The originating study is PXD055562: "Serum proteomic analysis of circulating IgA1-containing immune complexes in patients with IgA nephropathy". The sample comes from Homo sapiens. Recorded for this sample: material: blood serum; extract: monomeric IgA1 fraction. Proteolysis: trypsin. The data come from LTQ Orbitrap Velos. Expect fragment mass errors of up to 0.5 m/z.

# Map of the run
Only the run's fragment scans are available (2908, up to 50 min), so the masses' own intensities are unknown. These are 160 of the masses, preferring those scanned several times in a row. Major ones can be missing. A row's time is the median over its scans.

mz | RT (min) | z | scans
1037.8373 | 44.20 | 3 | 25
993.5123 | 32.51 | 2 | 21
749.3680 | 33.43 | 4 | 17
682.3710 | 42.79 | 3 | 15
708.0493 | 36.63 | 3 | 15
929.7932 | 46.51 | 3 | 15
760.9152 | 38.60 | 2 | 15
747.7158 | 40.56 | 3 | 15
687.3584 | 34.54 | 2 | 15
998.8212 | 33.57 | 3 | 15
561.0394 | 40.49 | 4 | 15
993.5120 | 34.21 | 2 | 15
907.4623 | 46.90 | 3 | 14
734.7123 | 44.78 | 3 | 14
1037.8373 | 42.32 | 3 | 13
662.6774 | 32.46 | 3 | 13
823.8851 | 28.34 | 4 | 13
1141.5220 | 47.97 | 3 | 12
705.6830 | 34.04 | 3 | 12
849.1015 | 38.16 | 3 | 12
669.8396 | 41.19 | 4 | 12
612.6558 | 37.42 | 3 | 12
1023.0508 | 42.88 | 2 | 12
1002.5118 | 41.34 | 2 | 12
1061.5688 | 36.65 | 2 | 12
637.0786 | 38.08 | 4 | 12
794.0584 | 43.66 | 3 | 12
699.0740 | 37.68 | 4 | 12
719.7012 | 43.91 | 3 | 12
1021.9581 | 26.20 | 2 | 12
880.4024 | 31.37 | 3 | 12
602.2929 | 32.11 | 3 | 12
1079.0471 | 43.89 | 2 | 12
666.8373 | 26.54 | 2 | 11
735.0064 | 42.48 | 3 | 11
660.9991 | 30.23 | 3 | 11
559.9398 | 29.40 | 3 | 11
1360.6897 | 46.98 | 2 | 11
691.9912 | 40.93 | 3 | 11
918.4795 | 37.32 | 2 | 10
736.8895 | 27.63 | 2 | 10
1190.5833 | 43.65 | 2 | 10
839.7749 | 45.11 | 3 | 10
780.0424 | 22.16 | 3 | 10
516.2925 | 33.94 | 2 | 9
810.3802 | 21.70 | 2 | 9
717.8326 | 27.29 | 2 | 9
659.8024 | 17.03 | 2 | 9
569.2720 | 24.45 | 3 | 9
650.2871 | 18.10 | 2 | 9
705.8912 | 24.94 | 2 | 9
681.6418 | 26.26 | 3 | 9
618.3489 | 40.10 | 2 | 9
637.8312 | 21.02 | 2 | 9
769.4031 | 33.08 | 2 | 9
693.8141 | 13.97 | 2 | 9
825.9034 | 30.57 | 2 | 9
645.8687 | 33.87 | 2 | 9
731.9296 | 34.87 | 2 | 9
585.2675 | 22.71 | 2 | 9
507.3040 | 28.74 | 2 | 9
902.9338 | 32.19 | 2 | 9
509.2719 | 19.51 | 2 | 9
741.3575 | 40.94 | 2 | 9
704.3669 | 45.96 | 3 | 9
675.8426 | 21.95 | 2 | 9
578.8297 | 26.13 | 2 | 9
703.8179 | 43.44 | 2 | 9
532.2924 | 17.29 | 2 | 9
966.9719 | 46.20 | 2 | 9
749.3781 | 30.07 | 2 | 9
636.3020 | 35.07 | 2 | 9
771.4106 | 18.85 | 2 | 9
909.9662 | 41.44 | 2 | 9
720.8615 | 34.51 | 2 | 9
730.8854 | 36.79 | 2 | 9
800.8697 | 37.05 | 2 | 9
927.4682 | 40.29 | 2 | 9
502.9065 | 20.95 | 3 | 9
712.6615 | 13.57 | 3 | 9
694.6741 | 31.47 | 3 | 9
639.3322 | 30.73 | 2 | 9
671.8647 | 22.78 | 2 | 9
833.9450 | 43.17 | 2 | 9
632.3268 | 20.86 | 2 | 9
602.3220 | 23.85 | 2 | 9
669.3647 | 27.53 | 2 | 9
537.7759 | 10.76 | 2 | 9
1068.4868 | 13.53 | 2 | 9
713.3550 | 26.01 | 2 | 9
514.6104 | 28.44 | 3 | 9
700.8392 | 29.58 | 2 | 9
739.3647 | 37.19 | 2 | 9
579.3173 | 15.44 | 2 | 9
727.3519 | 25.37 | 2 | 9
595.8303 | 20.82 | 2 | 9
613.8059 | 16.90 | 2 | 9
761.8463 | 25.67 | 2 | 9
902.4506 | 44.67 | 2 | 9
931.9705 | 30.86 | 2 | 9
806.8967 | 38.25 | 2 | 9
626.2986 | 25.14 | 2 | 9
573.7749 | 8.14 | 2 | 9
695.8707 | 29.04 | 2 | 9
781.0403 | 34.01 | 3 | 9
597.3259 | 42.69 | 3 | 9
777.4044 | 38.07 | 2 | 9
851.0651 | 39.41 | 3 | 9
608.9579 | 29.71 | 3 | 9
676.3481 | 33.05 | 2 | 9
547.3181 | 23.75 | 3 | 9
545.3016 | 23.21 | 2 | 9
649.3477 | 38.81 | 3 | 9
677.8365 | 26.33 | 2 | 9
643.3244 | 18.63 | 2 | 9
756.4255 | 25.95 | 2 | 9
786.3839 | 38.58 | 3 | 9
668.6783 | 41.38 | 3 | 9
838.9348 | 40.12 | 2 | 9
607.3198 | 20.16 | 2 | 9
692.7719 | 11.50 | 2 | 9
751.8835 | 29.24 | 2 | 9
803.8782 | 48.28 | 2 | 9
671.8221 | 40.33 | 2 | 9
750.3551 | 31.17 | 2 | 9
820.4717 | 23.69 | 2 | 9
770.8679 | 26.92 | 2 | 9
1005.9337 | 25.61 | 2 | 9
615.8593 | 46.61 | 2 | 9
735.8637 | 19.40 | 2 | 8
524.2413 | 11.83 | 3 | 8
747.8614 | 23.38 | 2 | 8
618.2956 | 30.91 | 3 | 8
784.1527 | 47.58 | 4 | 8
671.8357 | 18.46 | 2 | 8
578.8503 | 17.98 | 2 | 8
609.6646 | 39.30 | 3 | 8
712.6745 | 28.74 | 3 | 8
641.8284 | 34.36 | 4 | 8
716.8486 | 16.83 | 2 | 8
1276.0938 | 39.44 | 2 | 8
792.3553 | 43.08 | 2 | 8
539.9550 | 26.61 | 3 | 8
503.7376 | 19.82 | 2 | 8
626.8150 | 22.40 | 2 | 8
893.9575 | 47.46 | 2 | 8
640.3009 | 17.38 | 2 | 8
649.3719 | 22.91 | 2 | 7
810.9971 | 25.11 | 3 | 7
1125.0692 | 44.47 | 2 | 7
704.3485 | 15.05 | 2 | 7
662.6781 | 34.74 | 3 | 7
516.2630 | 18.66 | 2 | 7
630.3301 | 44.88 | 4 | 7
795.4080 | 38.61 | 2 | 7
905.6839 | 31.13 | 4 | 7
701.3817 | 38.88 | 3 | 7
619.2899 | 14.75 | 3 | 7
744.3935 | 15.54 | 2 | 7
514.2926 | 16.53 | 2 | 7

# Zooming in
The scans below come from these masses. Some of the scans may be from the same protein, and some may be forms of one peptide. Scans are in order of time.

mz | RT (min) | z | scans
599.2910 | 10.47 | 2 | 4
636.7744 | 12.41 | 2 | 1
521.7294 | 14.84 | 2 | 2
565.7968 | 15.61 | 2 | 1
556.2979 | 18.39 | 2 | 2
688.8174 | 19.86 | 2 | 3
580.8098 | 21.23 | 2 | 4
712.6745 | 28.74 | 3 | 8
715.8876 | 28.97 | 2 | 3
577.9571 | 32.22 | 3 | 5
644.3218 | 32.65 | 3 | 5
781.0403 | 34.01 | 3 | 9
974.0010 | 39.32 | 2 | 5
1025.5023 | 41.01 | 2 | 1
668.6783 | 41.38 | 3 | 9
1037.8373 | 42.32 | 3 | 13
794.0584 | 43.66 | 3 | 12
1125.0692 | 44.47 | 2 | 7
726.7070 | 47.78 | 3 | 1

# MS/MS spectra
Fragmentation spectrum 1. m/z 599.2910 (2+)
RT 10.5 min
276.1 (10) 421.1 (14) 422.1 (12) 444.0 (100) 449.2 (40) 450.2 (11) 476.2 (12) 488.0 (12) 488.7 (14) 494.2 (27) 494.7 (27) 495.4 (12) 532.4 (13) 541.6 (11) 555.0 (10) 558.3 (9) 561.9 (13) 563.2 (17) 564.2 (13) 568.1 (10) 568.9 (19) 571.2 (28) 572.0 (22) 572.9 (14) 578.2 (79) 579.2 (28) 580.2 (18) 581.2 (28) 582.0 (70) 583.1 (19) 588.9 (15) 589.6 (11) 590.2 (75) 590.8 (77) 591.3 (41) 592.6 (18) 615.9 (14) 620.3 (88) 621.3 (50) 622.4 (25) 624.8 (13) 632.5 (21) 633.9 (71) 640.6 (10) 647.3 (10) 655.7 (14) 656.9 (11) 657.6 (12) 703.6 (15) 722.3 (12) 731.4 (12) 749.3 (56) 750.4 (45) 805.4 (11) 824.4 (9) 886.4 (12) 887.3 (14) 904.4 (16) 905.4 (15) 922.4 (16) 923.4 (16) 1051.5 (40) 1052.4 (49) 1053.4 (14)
Fragment ions: no ion series assigned
Shortlist: unknown

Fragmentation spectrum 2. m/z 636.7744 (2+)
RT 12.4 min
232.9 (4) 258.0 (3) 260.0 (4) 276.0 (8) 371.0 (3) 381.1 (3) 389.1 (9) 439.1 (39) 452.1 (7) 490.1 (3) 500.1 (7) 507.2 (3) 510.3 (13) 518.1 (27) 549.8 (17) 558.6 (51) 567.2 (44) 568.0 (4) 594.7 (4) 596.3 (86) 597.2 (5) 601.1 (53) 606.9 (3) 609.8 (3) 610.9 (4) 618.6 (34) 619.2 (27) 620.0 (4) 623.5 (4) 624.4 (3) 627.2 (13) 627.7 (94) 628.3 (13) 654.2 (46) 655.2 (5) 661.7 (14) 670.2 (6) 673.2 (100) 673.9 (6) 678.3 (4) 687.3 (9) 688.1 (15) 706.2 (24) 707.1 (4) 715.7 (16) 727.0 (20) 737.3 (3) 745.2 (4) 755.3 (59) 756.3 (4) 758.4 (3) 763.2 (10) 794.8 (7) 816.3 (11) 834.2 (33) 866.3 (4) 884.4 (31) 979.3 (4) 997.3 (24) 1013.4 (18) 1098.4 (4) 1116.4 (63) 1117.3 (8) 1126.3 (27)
Fragment ions: 276.0 = y2; 439.1 = y3; 510.3 = y4; 567.2 = y5; 654.2 = y6; 755.3 = y7; 884.4 = y8; 1013.4 = y9; 507.2 = y9^2+; 1116.4 = y10; 558.6 = y10^2+; 260.0 = b3; 389.1 = b4; 518.1 = b5; 619.2 = b6; 706.2 = b7; 763.2 = b8; 834.2 = b9; 997.3 = b10; 1126.3 = b11; 258.0 = y2-H2O; 737.3 = y7-H2O; 866.3 = y8-H2O; 549.8 = y10-H2O^2+; 371.0 = b4-H2O; 500.1 = b5-H2O; 601.1 = b6-H2O; 688.1 = b7-H2O; 745.2 = b8-H2O; 816.3 = b9-H2O; 979.3 = b10-H2O; 490.1 = a5; 678.3 = a7; 627.7 = precursor-H2O^2+; 568.0 = y5 iso1; 655.2 = y6 iso1; 707.1 = b7 iso1; 756.3 = y7 iso1; 1117.3 = y10 iso1
Shortlist:
- GVCEETSGAYEK (firm)
From: Protein AMBP (AMBP, P02760)

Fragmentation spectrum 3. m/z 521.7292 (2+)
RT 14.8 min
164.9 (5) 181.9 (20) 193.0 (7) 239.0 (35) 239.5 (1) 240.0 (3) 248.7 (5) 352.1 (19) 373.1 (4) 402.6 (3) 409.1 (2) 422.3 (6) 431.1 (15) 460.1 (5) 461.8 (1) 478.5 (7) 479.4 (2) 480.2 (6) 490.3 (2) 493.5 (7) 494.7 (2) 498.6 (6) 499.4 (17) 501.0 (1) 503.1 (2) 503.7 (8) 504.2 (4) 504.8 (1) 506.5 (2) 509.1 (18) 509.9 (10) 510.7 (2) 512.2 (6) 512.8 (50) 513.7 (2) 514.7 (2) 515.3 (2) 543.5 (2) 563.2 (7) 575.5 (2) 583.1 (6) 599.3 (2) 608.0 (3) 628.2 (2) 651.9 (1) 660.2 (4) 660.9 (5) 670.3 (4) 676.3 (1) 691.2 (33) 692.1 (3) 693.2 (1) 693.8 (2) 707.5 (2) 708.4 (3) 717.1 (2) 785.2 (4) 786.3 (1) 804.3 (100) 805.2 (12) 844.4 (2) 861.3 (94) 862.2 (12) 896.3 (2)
Fragment ions: 181.9 = y1; 239.0 = y2; 352.1 = y3; 480.2 = y4; 583.1 = y5; 670.3 = y6; 785.2 = y7; 373.1 = b3; 460.1 = b4; 563.2 = b5; 691.2 = b6; 804.3 = b7; 861.3 = b8; 431.1 = b8^2+; 896.3 = y8-H2O; 512.8 = precursor-H2O^2+; 692.1 = b6 iso1; 805.2 = b7 iso1; 862.2 = b8 iso1
Shortlist:
- KEDSCQLGY (firm)
From: Protein AMBP (AMBP, P02760)

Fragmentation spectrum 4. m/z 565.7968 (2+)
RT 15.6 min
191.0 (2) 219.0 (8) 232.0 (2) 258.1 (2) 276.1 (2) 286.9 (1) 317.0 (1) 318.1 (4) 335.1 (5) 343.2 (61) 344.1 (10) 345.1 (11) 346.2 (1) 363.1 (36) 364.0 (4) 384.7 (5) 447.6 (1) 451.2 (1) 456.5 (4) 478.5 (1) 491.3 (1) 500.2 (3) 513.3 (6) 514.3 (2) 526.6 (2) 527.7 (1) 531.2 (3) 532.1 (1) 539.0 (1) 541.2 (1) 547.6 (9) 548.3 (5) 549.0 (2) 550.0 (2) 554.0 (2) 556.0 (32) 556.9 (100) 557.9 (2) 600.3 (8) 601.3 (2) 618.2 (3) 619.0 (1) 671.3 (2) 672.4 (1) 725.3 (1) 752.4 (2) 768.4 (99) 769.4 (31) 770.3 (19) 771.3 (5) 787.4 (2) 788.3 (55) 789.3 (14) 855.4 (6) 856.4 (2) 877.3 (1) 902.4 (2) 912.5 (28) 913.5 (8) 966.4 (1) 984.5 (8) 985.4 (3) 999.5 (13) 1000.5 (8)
Fragment ions: 343.2 = y3; 513.3 = y5; 600.3 = y6; 671.3 = y7; 768.4 = y8; 384.7 = y8^2+; 855.4 = y9; 912.5 = y10; 999.5 = y11; 500.2 = y11^2+; 219.0 = b2; 363.1 = b4; 531.2 = b6; 618.2 = b7; 788.3 = b9; 984.5 = b11; 345.1 = b4-H2O; 335.1 = a4; 556.9 = precursor-H2O^2+; 364.0 = b4 iso1; 514.3 = y5 iso1; 532.1 = b6 iso1; 601.3 = y6 iso1; 619.0 = b7 iso1; 672.4 = y7 iso1; 769.4 = y8 iso1; 789.3 = b9 iso1; 856.4 = y9 iso1; 913.5 = y10 iso1; 985.4 = b11 iso1; 1000.5 = y11 iso1
Shortlist:
- MSGSPASGIPVK (firm)
From: Complement C4-B (C4B, P0C0L5) (or a close relative)

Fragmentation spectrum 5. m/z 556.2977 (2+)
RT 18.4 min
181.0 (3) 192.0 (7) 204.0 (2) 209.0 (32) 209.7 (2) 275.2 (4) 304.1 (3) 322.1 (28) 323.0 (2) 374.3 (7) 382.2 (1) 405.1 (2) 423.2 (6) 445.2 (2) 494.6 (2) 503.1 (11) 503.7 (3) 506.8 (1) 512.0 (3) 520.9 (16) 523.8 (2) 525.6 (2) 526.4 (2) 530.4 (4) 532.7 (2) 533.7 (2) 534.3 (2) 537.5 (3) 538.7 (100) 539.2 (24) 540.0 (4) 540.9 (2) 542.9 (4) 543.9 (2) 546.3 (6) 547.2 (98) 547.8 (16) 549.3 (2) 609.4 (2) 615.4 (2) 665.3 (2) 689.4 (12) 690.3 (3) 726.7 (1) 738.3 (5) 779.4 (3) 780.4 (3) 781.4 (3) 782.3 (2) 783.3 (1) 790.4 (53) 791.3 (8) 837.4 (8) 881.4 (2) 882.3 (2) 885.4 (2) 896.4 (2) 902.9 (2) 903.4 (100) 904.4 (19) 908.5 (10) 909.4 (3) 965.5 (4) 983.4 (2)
Fragment ions: 275.2 = y3; 374.3 = y4; 503.1 = y5; 689.4 = y6; 790.4 = y7; 903.4 = y8; 520.9 = y9^2+; 209.0 = b2; 322.1 = b3; 423.2 = b4; 609.4 = b5; 738.3 = b6; 837.4 = b7; 908.5 = b8; 965.5 = b9; 885.4 = y8-H2O; 304.1 = b3-H2O; 181.0 = a2; 547.2 = precursor-H2O^2+; 690.3 = y6 iso1; 791.3 = y7 iso1; 904.4 = y8 iso1; 909.4 = b8 iso1
Shortlist:
- AHLTWEVAGK (firm)
From: Immunoglobulin delta heavy chain (P0DOX3) (or a close relative)

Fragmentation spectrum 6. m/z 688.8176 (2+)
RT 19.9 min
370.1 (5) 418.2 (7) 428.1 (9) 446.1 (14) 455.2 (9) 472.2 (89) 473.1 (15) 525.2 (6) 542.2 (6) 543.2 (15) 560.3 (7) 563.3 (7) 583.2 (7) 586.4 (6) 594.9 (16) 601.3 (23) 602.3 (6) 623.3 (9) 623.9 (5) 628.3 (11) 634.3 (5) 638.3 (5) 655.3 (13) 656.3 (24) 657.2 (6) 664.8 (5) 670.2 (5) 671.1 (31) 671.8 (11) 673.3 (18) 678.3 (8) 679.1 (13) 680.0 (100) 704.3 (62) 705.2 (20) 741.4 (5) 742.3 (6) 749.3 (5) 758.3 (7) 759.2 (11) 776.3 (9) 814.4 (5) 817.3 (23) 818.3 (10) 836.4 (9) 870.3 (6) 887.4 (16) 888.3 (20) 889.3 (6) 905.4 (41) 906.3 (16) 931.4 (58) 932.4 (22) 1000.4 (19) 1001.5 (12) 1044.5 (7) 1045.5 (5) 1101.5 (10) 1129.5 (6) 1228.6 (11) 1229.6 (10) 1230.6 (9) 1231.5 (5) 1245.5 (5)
Fragment ions: 472.2 = y4; 601.3 = y5; 704.3 = y6; 817.3 = y7; 931.4 = y8; 1044.5 = y9; 1101.5 = y10; 594.9 = y11^2+; 1245.5 = y12; 623.3 = y12^2+; 446.1 = b5; 560.3 = b6; 673.3 = b7; 776.3 = b8; 905.4 = b9; 455.2 = y4-NH3; 583.2 = y5-H2O; 428.1 = b5-H2O; 542.2 = b6-H2O; 543.2 = b6-NH3; 655.3 = b7-H2O; 656.3 = b7-NH3; 758.3 = b8-H2O; 759.2 = b8-NH3; 887.4 = b9-H2O; 888.3 = b9-NH3; 418.2 = a5; 680.0 = precursor-H2O^2+; 473.1 = y4 iso1; 602.3 = y5 iso1; 657.2 = b7-NH3 iso1; 705.2 = y6 iso1; 818.3 = y7 iso1; 889.3 = b9-NH3 iso1; 906.3 = b9 iso1; 932.4 = y8 iso1; 1045.5 = y9 iso1
Shortlist:
- MGSGLNLCEPNNK (firm)
From: Serotransferrin (TF, P02787)

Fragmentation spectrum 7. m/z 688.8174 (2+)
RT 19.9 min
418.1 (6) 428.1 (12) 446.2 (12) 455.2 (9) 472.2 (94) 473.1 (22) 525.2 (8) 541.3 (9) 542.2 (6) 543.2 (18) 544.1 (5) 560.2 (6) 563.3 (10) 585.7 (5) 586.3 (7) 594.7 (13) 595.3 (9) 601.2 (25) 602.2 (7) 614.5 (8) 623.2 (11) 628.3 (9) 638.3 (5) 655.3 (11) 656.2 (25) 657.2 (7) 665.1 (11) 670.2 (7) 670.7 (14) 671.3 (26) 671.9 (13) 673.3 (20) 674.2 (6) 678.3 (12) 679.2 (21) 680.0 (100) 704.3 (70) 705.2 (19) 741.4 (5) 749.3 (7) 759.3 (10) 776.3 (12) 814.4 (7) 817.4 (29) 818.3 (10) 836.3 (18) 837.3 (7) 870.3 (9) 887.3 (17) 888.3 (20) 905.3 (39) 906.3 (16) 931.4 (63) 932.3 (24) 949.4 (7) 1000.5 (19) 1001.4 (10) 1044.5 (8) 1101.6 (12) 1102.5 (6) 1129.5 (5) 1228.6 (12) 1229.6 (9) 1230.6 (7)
The same precursor as scan 6 and at about the same time. The peaks in common include scan 6's y5, y6, y7, y8, y9, y10, y11^2+ and y12^2+.
Fragment ions: 472.2 = y4; 601.2 = y5; 704.3 = y6; 817.4 = y7; 931.4 = y8; 1044.5 = y9; 1101.6 = y10; 594.7 = y11^2+; 623.2 = y12^2+; 446.2 = b5; 560.2 = b6; 673.3 = b7; 776.3 = b8; 905.3 = b9; 455.2 = y4-NH3; 585.7 = y11-H2O^2+; 428.1 = b5-H2O; 543.2 = b6-NH3; 655.3 = b7-H2O; 656.2 = b7-NH3; 759.3 = b8-NH3; 887.3 = b9-H2O; 888.3 = b9-NH3; 418.1 = a5; 680.0 = precursor-H2O^2+; 473.1 = y4 iso1; 544.1 = b6-NH3 iso1; 602.2 = y5 iso1; 657.2 = b7-NH3 iso1; 674.2 = b7 iso1; 705.2 = y6 iso1; 818.3 = y7 iso1; 906.3 = b9 iso1; 932.3 = y8 iso1; 1102.5 = y10 iso1
Shortlist:
- MGSGLNLCEPNNK (firm)
From: Serotransferrin (TF, P02787)

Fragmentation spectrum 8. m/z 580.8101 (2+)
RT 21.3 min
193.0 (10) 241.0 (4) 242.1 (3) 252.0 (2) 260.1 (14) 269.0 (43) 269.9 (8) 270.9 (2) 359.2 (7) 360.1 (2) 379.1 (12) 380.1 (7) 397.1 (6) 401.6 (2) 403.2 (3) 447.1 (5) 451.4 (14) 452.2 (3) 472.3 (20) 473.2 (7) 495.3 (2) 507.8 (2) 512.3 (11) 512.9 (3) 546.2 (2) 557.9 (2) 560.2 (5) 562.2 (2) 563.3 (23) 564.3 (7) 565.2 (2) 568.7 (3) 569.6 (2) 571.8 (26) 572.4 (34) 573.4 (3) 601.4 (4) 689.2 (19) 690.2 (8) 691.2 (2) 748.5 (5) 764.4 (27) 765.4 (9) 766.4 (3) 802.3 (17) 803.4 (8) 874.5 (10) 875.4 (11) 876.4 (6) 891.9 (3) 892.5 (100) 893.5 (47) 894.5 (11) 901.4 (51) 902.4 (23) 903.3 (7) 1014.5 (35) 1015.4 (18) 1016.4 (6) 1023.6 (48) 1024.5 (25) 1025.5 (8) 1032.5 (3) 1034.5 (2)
Fragment ions: 260.1 = y2; 359.2 = y3; 472.3 = y4; 601.4 = y5; 764.4 = y6; 892.5 = y7; 1023.6 = y8; 512.3 = y8^2+; 269.0 = b2; 397.1 = b3; 560.2 = b4; 689.2 = b5; 802.3 = b6; 901.4 = b7; 451.4 = b7^2+; 1014.5 = b8; 874.5 = y7-H2O; 875.4 = y7-NH3; 379.1 = b3-H2O; 241.0 = a2; 571.8 = precursor-H2O^2+; 360.1 = y3 iso1; 473.2 = y4 iso1; 690.2 = b5 iso1; 765.4 = y6 iso1; 803.4 = b6 iso1; 876.4 = y7-NH3 iso1; 893.5 = y7 iso1; 902.4 = b7 iso1; 1015.4 = b8 iso1; 1024.5 = y8 iso1
Shortlist:
- HMQYEIVIK (firm)
From: Inter-alpha-trypsin inhibitor heavy chain H1 (ITIH1, P19827)

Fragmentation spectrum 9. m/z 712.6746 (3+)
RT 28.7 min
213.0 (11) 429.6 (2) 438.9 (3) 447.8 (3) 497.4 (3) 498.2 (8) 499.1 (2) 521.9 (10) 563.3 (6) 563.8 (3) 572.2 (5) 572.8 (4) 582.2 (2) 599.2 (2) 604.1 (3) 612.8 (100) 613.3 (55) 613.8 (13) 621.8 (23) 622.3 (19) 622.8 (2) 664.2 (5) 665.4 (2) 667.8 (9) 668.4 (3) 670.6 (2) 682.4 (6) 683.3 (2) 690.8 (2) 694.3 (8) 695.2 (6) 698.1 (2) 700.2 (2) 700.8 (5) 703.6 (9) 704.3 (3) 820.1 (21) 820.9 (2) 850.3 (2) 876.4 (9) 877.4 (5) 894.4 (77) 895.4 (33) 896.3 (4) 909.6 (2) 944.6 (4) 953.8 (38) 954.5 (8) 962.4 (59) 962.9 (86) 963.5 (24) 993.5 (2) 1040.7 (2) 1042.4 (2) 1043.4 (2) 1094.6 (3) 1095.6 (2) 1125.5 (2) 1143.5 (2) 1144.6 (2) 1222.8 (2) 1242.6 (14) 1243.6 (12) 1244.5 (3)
Fragment ions: 213.0 = y2; 498.2 = y5; 694.3 = y7; 894.4 = y9; 993.5 = y10; 1094.6 = y11; 613.3 = b5; 700.2 = b6; 1042.4 = b9; 521.9 = b9^2+; 1143.5 = b10; 572.2 = b10^2+; 1242.6 = b11; 621.8 = b11^2+; 820.1 = b15^2+; 962.9 = b18^2+; 876.4 = y9-H2O; 682.4 = b6-H2O; 1125.5 = b10-H2O; 563.3 = b10-H2O^2+; 612.8 = b11-H2O^2+; 953.8 = b18-H2O^2+ or b18-NH3^2+; 877.4 = y9-H2O iso1; 895.4 = y9 iso1; 1144.6 = b10 iso1; 1243.6 = b11 iso1
Shortlist:
- HYTNPSQDVTVPCPVPSTPP (good)
From: Immunoglobulin heavy constant alpha 1 (IGHA1, P01876)

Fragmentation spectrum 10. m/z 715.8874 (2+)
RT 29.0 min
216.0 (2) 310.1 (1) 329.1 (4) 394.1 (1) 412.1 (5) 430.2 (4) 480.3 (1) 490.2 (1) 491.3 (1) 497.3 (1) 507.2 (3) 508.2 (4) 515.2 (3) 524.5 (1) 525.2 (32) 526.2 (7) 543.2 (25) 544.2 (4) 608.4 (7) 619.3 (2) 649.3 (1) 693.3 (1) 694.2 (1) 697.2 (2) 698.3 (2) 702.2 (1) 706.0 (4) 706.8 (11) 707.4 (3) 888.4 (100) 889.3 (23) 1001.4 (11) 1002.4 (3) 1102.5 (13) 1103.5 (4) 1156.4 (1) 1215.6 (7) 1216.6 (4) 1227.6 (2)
Fragment ions: 491.3 = y5; 619.3 = y6; 888.4 = y9; 1001.4 = y10; 1102.5 = y11; 1215.6 = y12; 608.4 = y12^2+; 329.1 = b3; 430.2 = b4; 543.2 = b5; 1227.6 = b12; 412.1 = b4-H2O; 525.2 = b5-H2O; 515.2 = a5; 706.8 = precursor-H2O^2+; 544.2 = b5 iso1; 889.3 = y9 iso1; 1002.4 = y10 iso1; 1103.5 = y11 iso1; 1216.6 = y12 iso1
Shortlist:
- SQLTLPATQCLAGK (firm)
From: Immunoglobulin heavy constant alpha 1 (IGHA1, P01876)

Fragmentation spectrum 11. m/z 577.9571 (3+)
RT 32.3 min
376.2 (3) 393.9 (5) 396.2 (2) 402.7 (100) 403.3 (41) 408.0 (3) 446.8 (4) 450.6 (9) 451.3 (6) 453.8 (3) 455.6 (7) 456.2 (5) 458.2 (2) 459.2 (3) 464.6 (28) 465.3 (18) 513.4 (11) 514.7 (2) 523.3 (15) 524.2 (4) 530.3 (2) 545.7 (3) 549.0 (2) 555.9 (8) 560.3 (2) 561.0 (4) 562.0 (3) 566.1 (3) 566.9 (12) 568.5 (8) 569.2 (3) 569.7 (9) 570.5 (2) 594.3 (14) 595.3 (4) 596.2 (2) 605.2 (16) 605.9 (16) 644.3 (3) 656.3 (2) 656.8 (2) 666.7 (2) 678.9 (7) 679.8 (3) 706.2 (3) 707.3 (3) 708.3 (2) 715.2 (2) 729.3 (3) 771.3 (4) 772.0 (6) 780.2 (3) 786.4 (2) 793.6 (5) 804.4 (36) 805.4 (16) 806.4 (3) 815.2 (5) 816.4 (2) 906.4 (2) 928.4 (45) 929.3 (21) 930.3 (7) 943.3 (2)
Fragment ions: 376.2 = y3; 523.3 = y4; 594.3 = y5; 707.3 = y6; 804.4 = y7; 402.7 = y7^2+; 459.2 = y8^2+; 771.3 = y14^2+; 815.2 = b8; 928.4 = b9; 464.6 = b9^2+; 513.4 = b10^2+; 569.7 = b11^2+; 605.2 = b12^2+; 729.3 = b14^2+; 524.2 = y4 iso1; 595.3 = y5 iso1; 805.4 = y7 iso1; 816.4 = b8 iso1; 929.3 = b9 iso1
Shortlist:
- SCMVGHEALPLAFTQK (firm)
From: Immunoglobulin heavy constant alpha 1 (IGHA1, P01876) (or a close relative)

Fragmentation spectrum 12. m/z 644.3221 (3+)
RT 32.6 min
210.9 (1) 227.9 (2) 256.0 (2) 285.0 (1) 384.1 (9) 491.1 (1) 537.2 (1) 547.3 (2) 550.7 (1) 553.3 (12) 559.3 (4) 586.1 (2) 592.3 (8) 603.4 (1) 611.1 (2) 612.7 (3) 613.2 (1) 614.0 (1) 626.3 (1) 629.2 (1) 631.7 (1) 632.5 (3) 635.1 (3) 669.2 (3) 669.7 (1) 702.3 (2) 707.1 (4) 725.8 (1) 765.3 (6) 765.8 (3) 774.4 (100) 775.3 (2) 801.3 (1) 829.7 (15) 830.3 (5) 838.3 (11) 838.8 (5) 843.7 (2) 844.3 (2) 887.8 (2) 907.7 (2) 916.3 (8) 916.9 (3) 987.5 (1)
Fragment ions: 844.3 = y8; 612.7 = y11^2+; 669.2 = y12^2+; 774.4 = y14^2+; 838.3 = y15^2+; 559.3 = y15^3+; 887.8 = y16^2+; 592.3 = y16^3+; 916.3 = y17^2+; 256.0 = b3; 384.1 = b4; 765.3 = y14-H2O^2+; 553.3 = y15-H2O^3+; 227.9 = a3; 829.7 = y15-H2O^2+ or y15-NH3^2+
Shortlist:
- VGVQPILNEHTFCAGMSK (firm)
From: Haptoglobin (HP, P00738)

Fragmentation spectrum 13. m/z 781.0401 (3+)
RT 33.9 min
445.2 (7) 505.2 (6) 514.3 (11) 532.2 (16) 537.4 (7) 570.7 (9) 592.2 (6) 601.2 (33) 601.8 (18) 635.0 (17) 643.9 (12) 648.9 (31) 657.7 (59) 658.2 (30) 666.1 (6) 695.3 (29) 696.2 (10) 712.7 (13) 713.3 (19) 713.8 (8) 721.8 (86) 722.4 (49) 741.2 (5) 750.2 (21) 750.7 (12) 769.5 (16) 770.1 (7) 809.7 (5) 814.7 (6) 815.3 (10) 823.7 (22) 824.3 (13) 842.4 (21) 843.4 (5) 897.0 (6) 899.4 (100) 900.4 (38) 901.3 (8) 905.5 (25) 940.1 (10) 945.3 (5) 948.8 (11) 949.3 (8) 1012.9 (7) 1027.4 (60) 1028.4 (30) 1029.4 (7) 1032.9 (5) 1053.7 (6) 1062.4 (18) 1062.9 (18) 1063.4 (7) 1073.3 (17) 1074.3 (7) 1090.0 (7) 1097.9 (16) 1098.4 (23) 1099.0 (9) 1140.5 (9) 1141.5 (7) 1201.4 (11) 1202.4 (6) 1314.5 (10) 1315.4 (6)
Fragment ions: 445.2 = y4; 532.2 = y5; 695.3 = y6; 899.4 = y8; 1027.4 = y9; 1140.5 = y10; 570.7 = y10^2+; 635.0 = y11^2+; 1032.9 = y18^2+; 658.2 = b5; 945.3 = b8; 1073.3 = b9; 537.4 = b9^2+; 1201.4 = b10; 601.2 = b10^2+; 1314.5 = b11; 657.7 = b11^2+; 721.8 = b12^2+; 750.2 = b13^2+; 823.7 = b14^2+; 905.5 = b15^2+; 948.8 = b16^2+; 1012.9 = b17^2+; 1062.9 = b18^2+; 1098.4 = b19^2+; 592.2 = b10-H2O^2+; 648.9 = b11-H2O^2+; 712.7 = b12-H2O^2+; 814.7 = b14-H2O^2+; 514.3 = y9^2+ or y5-H2O; 842.4 = y7 or y15^2+; 696.2 = y6 iso1; 900.4 = y8 iso1; 1028.4 = y9 iso1; 1074.3 = b9 iso1; 1141.5 = y10 iso1; 1202.4 = b10 iso1; 1315.4 = b11 iso1
Shortlist:
- IYEDHDATQQLQGFYSQVAK (good)

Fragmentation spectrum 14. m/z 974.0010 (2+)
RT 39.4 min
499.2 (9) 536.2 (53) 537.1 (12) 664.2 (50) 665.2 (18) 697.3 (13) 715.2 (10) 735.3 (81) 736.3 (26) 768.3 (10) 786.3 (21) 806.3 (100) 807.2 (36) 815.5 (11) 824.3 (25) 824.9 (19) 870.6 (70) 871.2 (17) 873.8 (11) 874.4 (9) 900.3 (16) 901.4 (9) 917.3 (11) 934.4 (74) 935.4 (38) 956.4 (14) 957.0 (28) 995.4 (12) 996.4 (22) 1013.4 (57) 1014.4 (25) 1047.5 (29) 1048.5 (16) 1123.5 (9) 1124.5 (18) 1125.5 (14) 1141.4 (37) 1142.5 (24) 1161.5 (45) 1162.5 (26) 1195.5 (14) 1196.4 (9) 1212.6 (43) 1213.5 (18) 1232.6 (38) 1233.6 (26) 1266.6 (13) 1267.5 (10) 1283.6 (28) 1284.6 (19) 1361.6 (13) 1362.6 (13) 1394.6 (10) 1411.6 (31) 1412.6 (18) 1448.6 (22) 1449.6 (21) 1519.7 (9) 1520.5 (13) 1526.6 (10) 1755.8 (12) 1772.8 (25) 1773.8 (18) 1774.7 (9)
Fragment ions: 536.2 = y4; 664.2 = y5; 735.3 = y6; 806.3 = y7; 934.4 = y8; 1047.5 = y9; 1161.5 = y10; 1232.6 = y11; 1361.6 = y12; 1448.6 = y13; 1519.7 = y14; 824.3 = y15^2+; 873.8 = y16^2+; 499.2 = b5; 715.2 = b7; 786.3 = b8; 900.3 = b9; 1013.4 = b10; 1141.4 = b11; 1212.6 = b12; 1283.6 = b13; 1411.6 = b14; 1526.6 = b15; 1772.8 = b17; 917.3 = y8-NH3; 815.5 = y15-H2O^2+; 697.3 = b7-H2O; 768.3 = b8-H2O; 995.4 = b10-H2O; 996.4 = b10-NH3; 1123.5 = b11-H2O; 1124.5 = b11-NH3; 1195.5 = b12-NH3; 1266.6 = b13-NH3; 1394.6 = b14-NH3; 1755.8 = b17-NH3; 537.1 = y4 iso1; 665.2 = y5 iso1; 736.3 = y6 iso1; 807.2 = y7 iso1; 901.4 = b9 iso1; 935.4 = y8 iso1; 1014.4 = b10 iso1; 1048.5 = y9 iso1; 1125.5 = b11-NH3 iso1; 1142.5 = b11 iso1; 1162.5 = y10 iso1; 1196.4 = b12-NH3 iso1; 1213.5 = b12 iso1; 1233.6 = y11 iso1; 1267.5 = b13-NH3 iso1; 1284.6 = b13 iso1; 1362.6 = y12 iso1; 1412.6 = b14 iso1; 1449.6 = y13 iso1; 1773.8 = b17 iso1
Shortlist:
- SLVQASEANLQAAQDFVR (firm)
From: Inter-alpha-trypsin inhibitor heavy chain H1 (ITIH1, P19827)

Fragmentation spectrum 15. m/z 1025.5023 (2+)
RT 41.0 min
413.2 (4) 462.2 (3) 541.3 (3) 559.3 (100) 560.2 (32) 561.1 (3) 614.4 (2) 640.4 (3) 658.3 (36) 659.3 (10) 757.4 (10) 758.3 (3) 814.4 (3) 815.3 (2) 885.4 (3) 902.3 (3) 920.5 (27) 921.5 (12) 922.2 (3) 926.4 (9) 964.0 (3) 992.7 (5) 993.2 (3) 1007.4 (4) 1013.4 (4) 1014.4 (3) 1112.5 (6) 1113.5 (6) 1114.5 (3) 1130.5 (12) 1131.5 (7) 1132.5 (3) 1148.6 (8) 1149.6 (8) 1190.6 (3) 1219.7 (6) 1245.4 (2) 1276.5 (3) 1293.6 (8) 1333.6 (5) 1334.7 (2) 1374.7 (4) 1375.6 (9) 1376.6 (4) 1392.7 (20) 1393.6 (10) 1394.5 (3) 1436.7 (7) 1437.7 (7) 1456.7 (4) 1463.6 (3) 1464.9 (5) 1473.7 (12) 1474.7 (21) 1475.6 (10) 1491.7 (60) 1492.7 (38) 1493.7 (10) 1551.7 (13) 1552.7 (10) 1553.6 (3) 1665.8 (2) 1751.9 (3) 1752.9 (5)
Fragment ions: 462.2 = y3; 559.3 = y4; 658.3 = y5; 757.4 = y6; 920.5 = y7; 1148.6 = y9; 1219.7 = y10; 1333.6 = y11; 1436.7 = y12; 1551.7 = y13; 1751.9 = y15; 614.4 = b6; 902.3 = b9; 1130.5 = b11; 1293.6 = b12; 1392.7 = b13; 1491.7 = b14; 541.3 = y4-H2O; 640.4 = y5-H2O; 814.4 = b8-NH3; 885.4 = b9-NH3; 1013.4 = b10-H2O; 1112.5 = b11-H2O; 1113.5 = b11-NH3; 1276.5 = b12-NH3; 1374.7 = b13-H2O; 1375.6 = b13-NH3; 1473.7 = b14-H2O; 1474.7 = b14-NH3; 560.2 = y4 iso1; 659.3 = y5 iso1; 758.3 = y6 iso1; 921.5 = y7 iso1; 1114.5 = b11-NH3 iso1; 1334.7 = y11 iso1; 1376.6 = b13-NH3 iso1; 1393.6 = b13 iso1; 1437.7 = y12 iso1; 1475.6 = b14-NH3 iso1; 1492.7 = b14 iso1; 1552.7 = y13 iso1
Shortlist:
- LGQSLDCNAEVYVVPWEK (firm)
From: Kininogen-1 (KNG1, P01042)

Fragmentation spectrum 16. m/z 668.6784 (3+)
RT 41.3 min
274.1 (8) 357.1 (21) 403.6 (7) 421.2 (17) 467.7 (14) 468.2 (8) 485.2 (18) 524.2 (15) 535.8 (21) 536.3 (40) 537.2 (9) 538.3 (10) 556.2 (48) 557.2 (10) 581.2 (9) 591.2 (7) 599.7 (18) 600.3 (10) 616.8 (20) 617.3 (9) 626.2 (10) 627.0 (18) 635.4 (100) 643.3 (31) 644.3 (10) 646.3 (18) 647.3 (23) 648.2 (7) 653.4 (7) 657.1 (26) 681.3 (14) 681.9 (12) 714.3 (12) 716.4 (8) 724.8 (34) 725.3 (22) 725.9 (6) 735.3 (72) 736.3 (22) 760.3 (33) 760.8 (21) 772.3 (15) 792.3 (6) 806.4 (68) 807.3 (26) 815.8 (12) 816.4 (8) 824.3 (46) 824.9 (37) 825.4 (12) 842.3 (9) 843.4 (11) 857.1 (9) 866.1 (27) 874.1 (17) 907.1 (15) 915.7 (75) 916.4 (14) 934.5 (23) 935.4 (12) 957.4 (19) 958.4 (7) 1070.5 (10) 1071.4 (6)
Relative to scan 14, the neutral mass is about 57.03 Da heavier. Recurring here: that scan's y4, y6, y7, y8, y15^2+ and y16^2+. Shifted by that mass: scan 14's b5 to 556.2 (b6 here), b7 to 772.3 (b8 here), b8 to 843.4 (b9 here), b9 to 957.4 (b10 here), b10 to 1070.5 (b11 here).
Fragment ions: 274.1 = y2; 421.2 = y3; 536.3 = y4; 735.3 = y6; 806.4 = y7; 403.6 = y7^2+; 934.5 = y8; 467.7 = y8^2+; 524.2 = y9^2+; 581.2 = y10^2+; 616.8 = y11^2+; 681.3 = y12^2+; 724.8 = y13^2+; 760.3 = y14^2+; 824.3 = y15^2+; 874.1 = y16^2+; 357.1 = b4; 485.2 = b5; 556.2 = b6; 643.3 = b7; 772.3 = b8; 843.4 = b9; 957.4 = b10; 1070.5 = b11; 535.8 = b11^2+; 599.7 = b12^2+; 635.4 = b13^2+; 792.3 = b16^2+; 866.1 = b17^2+; 915.7 = b18^2+; 646.3 = y5-H2O; 647.3 = y5-NH3; 468.2 = b5-NH3; 538.3 = b6-H2O; 626.2 = b7-NH3 or b13-H2O^2+; 537.2 = y4 iso1; 557.2 = b6 iso1; 644.3 = b7 iso1; 648.2 = y5-NH3 iso1; 736.3 = y6 iso1; 807.3 = y7 iso1; 935.4 = y8 iso1; 958.4 = b10 iso1; 1071.4 = b11 iso1
Shortlist:
- GSLVQASEANLQAAQDFVR (firm)
From: Inter-alpha-trypsin inhibitor heavy chain H1 (ITIH1, P19827)

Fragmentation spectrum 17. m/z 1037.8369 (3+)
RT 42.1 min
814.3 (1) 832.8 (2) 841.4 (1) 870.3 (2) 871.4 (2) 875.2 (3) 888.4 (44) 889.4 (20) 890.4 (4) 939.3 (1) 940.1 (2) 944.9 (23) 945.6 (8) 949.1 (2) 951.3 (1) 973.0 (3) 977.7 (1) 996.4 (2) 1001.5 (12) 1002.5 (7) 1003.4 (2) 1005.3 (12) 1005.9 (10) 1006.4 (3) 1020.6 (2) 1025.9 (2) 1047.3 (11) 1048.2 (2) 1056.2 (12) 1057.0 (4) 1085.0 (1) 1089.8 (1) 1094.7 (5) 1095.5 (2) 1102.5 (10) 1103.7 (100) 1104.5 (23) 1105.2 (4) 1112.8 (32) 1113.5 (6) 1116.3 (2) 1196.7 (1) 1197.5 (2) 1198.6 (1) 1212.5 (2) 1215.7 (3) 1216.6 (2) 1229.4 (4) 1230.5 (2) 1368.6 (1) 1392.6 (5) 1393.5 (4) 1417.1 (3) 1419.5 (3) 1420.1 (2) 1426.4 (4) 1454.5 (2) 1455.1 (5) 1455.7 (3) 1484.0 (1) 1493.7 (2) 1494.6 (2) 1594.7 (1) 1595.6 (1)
Against scan 10, the neutral mass is about 1680.73 Da heavier. The peaks in common include that scan's y9, y10, y11 and y12.
Fragment ions: 888.4 = y9; 1001.5 = y10; 1102.5 = y11; 1215.7 = y12; 1116.3 = b11; 1229.4 = b12; 1392.6 = b13; 1493.7 = b14; 1594.7 = b15; 1005.3 = b19^2+; 1112.8 = b21^2+; 870.3 = y9-H2O; 1103.7 = b21-H2O^2+; 1056.2 = y20^2+ or b20^2+; 871.4 = y9-H2O iso1; 889.4 = y9 iso1; 1002.5 = y10 iso1; 1216.6 = y12 iso1; 1230.5 = b12 iso1; 1393.5 = b13 iso1; 1595.6 = b15 iso1
Shortlist:
- NFPPSQDASGDLYTTSSQLTLPATQCLAGK (good)
From: Immunoglobulin heavy constant alpha 1 (IGHA1, P01876)

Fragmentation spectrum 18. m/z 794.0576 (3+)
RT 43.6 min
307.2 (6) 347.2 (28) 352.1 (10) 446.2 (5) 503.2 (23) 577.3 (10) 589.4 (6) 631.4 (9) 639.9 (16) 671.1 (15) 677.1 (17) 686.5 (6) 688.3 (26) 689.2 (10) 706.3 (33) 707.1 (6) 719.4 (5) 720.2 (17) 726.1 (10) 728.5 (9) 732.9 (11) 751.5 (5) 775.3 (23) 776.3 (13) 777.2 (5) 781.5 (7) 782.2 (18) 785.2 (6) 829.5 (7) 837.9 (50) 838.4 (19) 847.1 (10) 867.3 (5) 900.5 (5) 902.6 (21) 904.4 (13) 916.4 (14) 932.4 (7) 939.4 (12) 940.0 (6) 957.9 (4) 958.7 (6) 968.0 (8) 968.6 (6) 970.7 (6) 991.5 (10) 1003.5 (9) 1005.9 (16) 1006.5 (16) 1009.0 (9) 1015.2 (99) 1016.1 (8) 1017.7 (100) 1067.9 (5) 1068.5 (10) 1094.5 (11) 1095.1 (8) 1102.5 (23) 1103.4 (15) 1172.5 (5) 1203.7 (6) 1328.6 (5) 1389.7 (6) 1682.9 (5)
Fragment ions: 775.3 = y6; 688.3 = y12^2+; 677.1 = b6; 1006.5 = b9; 867.3 = b16^2+; 916.4 = b17^2+; 728.5 = y13-H2O^2+; 1094.5 = b20-H2O^2+
Shortlist:
- SCDLEEVMVDALVSNKPEFVR (tentative)
- SGTLSPEIFEKSTIDSNENRR (speculative)
More than one peptide fits the precursor and some of the fragments.
From: Transient receptor potential cation channel subfamily M member 5 (TRPM5, Q9NZQ8), if the peptide is right

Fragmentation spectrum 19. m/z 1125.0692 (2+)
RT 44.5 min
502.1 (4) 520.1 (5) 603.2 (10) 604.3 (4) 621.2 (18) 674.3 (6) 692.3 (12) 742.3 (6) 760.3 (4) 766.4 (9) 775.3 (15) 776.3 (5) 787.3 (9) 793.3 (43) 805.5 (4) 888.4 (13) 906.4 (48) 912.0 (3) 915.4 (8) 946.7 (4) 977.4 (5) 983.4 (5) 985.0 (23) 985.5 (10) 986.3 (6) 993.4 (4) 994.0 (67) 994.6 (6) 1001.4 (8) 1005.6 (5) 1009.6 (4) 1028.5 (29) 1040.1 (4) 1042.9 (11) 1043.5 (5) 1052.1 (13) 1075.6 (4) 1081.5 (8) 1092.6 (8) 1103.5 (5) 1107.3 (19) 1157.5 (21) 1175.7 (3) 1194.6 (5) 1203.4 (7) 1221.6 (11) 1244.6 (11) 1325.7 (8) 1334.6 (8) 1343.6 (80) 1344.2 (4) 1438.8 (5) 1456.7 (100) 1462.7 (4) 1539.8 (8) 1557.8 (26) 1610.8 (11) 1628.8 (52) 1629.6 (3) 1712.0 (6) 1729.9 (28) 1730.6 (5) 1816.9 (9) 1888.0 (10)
Fragment ions: 520.1 = y5; 621.2 = y6; 692.3 = y7; 793.3 = y8; 906.4 = y9; 1005.6 = y10; 1092.6 = y11; 1221.6 = y12; 1334.6 = y13; 1462.7 = y14; 994.0 = y19^2+; 787.3 = b7; 915.4 = b8; 1028.5 = b9; 1157.5 = b10; 1244.6 = b11; 1343.6 = b12; 1456.7 = b13; 1557.8 = b14; 1628.8 = b15; 1729.9 = b16; 1816.9 = b17; 1888.0 = b18; 1001.4 = b19^2+; 502.1 = y5-H2O; 603.2 = y6-H2O; 674.3 = y7-H2O; 775.3 = y8-H2O; 888.4 = y9-H2O; 1075.6 = y11-NH3; 985.0 = y19-H2O^2+; 1325.7 = b12-H2O; 1438.8 = b13-H2O; 1539.8 = b14-H2O; 1610.8 = b15-H2O; 1629.6 = b15 iso1
Shortlist:
- FDPAKLDQIESVITATSANTQ (firm)
From: Inter-alpha-trypsin inhibitor heavy chain H2 (ITIH2, P19823)

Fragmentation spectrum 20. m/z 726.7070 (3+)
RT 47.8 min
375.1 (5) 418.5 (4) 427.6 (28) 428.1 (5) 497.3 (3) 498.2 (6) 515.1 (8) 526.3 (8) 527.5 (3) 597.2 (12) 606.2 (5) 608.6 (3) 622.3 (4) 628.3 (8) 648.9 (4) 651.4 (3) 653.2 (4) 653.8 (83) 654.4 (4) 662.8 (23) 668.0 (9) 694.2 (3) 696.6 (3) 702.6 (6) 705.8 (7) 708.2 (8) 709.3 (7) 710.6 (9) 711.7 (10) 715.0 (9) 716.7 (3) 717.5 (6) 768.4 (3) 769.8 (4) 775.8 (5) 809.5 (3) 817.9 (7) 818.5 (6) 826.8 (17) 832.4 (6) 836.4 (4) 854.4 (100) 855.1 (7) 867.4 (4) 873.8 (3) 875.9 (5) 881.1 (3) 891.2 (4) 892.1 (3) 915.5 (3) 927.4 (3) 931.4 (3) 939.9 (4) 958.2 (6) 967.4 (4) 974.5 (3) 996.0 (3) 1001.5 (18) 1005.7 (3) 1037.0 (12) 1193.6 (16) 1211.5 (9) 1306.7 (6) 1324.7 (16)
Fragment ions: 428.1 = y4; 515.1 = y5; 628.3 = y6; 854.4 = y8; 427.6 = y8^2+; 967.4 = y9; 705.8 = y13^2+; 769.8 = y14^2+; 826.8 = y15^2+; 939.9 = y17^2+; 526.3 = b5; 768.4 = b7; 1211.5 = b11; 1324.7 = b12; 662.8 = b12^2+; 711.7 = b13^2+; 832.4 = b15^2+; 875.9 = b16^2+; 1001.5 = b18^2+; 1037.0 = b19^2+; 836.4 = y8-H2O; 622.3 = b6-H2O; 1193.6 = b11-H2O; 597.2 = b11-H2O^2+; 653.8 = b12-H2O^2+; 527.5 = b5 iso1
Shortlist:
- GIEILNQVQESLPELSNHAS (firm)
From: Inter-alpha-trypsin inhibitor heavy chain H1 (ITIH1, P19827)

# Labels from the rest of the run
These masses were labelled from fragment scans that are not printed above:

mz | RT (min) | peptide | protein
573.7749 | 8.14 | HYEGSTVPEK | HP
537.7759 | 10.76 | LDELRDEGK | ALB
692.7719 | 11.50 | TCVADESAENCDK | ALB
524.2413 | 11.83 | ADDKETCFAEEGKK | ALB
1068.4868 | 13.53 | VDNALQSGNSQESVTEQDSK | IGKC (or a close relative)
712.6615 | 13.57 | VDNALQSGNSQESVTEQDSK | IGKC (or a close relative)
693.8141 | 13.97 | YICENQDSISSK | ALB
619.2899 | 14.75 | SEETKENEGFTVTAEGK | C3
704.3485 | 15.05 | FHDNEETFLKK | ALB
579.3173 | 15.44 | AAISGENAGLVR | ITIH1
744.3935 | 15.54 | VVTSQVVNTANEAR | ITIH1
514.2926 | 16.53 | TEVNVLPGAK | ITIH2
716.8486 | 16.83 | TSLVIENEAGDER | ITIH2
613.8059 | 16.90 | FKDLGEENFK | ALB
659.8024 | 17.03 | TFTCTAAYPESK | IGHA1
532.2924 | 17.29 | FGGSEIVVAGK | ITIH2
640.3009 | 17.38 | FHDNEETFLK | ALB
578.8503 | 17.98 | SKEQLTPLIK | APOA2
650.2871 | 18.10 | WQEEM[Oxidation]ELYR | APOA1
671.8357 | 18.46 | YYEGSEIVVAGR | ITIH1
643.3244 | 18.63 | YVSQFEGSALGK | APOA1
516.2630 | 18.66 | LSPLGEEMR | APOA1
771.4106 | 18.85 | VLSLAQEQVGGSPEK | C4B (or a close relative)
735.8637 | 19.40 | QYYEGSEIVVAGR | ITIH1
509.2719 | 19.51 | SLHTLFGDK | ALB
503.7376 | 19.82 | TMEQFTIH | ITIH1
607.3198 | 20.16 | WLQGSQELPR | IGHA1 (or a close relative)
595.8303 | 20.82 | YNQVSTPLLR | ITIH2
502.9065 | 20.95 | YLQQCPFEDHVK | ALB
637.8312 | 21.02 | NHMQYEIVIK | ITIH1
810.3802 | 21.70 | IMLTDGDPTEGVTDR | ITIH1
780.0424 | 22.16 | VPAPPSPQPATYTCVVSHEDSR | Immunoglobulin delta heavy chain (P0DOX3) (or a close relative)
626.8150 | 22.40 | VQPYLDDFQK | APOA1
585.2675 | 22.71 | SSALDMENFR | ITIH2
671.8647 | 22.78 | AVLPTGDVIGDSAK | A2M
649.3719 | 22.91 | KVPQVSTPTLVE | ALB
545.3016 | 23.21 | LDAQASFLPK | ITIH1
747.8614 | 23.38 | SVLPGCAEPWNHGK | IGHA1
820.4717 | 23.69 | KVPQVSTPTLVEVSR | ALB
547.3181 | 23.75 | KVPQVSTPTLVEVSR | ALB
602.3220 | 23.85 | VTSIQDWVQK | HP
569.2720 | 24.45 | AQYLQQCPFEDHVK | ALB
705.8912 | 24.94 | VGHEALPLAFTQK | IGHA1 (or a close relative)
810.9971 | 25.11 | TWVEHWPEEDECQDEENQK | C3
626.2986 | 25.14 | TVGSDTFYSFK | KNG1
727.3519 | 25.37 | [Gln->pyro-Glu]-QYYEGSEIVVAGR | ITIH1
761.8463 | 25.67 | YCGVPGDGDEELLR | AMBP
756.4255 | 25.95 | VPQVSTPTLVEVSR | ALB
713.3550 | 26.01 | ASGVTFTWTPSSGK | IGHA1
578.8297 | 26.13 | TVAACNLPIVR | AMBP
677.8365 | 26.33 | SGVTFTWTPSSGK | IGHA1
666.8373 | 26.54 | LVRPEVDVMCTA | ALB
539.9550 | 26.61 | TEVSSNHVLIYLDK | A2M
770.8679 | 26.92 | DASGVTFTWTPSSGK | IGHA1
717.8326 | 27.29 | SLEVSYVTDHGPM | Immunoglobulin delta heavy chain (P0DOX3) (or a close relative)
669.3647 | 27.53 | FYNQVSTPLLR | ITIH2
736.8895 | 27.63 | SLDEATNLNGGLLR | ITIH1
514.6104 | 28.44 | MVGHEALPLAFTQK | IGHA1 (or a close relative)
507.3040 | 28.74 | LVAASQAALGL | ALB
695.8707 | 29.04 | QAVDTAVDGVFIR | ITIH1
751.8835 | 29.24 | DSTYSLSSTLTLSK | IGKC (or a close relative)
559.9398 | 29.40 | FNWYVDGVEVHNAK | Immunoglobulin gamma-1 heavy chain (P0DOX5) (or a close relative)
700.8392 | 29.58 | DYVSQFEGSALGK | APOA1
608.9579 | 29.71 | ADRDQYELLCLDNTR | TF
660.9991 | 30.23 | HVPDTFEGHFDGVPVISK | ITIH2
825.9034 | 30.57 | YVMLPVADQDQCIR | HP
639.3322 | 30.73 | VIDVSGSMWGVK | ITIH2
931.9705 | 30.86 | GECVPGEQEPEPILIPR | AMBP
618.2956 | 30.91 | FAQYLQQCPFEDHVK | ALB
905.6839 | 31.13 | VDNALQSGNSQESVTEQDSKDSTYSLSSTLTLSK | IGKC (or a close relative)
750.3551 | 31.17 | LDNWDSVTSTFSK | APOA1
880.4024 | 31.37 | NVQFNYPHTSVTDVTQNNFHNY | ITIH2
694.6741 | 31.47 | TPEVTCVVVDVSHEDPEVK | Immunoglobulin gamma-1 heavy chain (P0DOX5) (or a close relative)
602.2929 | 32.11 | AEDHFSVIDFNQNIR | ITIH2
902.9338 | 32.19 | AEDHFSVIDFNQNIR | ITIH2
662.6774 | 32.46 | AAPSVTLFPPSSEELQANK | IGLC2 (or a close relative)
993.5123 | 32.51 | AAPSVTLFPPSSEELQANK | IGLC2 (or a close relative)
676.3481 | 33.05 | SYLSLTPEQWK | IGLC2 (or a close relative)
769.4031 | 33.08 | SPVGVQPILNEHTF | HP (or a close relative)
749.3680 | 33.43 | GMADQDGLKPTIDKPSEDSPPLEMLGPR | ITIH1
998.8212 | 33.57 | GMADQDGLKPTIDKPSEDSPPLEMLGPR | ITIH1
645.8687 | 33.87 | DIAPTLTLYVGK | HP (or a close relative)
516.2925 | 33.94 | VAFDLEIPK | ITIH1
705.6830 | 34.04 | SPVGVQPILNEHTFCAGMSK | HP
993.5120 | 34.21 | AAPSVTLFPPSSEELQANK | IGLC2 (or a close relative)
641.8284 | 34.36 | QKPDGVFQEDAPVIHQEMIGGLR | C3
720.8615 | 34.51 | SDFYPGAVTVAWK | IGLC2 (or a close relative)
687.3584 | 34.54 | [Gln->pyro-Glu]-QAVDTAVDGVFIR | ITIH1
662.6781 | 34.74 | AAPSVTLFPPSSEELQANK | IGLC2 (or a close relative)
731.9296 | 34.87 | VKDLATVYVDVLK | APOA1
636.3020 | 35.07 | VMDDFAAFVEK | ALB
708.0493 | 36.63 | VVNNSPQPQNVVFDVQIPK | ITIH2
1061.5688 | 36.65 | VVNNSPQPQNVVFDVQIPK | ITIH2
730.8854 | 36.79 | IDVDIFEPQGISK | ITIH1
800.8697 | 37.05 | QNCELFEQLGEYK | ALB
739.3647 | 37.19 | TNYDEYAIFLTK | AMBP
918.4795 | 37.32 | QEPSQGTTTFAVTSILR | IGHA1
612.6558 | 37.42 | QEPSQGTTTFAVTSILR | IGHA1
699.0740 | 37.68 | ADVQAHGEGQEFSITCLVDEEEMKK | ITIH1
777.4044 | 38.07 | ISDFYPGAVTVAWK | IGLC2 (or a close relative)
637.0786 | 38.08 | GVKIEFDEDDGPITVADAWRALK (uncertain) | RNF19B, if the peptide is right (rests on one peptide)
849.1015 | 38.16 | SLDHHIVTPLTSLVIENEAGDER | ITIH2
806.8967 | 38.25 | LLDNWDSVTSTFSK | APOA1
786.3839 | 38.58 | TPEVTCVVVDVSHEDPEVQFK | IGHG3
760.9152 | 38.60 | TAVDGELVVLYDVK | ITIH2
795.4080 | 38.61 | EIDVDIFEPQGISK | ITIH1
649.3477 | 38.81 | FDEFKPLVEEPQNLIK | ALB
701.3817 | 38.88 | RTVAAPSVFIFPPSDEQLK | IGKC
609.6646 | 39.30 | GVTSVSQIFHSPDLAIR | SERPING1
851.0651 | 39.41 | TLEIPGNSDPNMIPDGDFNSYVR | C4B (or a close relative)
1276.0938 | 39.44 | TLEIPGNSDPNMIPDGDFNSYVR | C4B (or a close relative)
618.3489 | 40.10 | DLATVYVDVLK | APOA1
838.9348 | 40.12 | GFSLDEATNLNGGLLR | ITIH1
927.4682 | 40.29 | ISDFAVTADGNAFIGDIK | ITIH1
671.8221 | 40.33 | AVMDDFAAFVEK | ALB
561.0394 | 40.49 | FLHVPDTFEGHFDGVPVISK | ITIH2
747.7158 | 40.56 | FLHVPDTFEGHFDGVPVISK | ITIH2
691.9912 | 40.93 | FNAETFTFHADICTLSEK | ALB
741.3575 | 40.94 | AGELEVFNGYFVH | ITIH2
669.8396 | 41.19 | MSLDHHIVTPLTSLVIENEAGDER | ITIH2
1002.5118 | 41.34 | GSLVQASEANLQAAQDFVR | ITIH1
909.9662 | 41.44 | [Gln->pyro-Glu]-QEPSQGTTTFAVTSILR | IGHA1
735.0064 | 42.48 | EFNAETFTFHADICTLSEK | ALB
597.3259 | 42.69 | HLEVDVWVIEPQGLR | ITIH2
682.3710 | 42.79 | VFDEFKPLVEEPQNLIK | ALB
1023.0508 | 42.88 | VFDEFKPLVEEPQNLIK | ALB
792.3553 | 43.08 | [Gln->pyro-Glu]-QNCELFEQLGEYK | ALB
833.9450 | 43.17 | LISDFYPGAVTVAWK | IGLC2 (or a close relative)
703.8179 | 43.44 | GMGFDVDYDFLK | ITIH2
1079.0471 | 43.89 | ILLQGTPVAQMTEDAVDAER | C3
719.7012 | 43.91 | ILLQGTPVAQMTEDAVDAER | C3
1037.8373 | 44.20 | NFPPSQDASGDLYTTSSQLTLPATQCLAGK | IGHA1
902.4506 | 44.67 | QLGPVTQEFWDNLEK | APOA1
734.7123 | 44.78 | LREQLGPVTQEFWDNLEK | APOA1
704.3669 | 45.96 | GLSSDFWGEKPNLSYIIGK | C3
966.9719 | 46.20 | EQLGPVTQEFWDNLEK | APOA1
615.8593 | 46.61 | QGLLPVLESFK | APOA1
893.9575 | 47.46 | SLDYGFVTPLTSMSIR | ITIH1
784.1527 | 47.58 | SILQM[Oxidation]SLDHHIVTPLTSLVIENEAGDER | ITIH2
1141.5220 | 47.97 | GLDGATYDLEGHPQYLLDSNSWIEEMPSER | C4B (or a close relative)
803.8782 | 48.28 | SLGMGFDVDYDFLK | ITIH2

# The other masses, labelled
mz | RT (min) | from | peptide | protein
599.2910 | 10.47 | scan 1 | unknown | -
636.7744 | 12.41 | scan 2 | GVCEETSGAYEK | AMBP
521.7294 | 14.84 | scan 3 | KEDSCQLGY | AMBP
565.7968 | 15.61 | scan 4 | MSGSPASGIPVK | C4B (or a close relative)
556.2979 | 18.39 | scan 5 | AHLTWEVAGK | Immunoglobulin delta heavy chain (P0DOX3) (or a close relative)
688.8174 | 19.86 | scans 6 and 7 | MGSGLNLCEPNNK | TF
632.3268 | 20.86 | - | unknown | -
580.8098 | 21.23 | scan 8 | HMQYEIVIK | ITIH1
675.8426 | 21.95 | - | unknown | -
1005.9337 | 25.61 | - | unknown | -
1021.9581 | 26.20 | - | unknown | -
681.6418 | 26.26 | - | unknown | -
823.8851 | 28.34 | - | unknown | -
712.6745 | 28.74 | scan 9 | HYTNPSQDVTVPCPVPSTPP | IGHA1
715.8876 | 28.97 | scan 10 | SQLTLPATQCLAGK | IGHA1
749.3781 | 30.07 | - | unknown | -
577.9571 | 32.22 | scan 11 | SCMVGHEALPLAFTQK | IGHA1 (or a close relative)
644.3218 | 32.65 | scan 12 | VGVQPILNEHTFCAGMSK | HP
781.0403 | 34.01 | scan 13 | IYEDHDATQQLQGFYSQVAK | -
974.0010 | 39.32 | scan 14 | SLVQASEANLQAAQDFVR | ITIH1
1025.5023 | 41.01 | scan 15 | LGQSLDCNAEVYVVPWEK | KNG1
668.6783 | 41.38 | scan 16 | GSLVQASEANLQAAQDFVR | ITIH1
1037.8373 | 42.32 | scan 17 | NFPPSQDASGDLYTTSSQLTLPATQCLAGK | IGHA1
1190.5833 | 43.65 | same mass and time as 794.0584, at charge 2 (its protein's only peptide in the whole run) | SCDLEEVMVDALVSNKPEFVR (only a guess) | TRPM5, if the peptide is right (rests on one peptide)
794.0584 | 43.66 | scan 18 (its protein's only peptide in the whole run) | SCDLEEVMVDALVSNKPEFVR (only a guess) | TRPM5, if the peptide is right (rests on one peptide)
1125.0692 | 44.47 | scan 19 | FDPAKLDQIESVITATSANTQ | ITIH2
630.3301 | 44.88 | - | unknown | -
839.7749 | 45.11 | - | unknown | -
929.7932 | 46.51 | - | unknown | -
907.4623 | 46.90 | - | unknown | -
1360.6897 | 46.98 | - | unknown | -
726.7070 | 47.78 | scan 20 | GIEILNQVQESLPELSNHAS | ITIH1

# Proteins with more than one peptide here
- Scans 2 and 3: 2 peptides of Protein AMBP (AMBP, P02760). These scans cover residues 89-100 and 227-235 of its 352 residues.
- Scans 8, 14, 16 and 20: 4 peptides of Inter-alpha-trypsin inhibitor heavy chain H1 (ITIH1, P19827). These scans cover residues 172-180, 342-360 and 377-396 of its 911 residues.
- Scans 9, 10, 11 and 17: 4 peptides of Immunoglobulin heavy constant alpha 1 (IGHA1, P01876). These scans cover residues 52-81, 89-108 and 312-327 of its 398 residues. 1 of the peptides could also come from a close relative.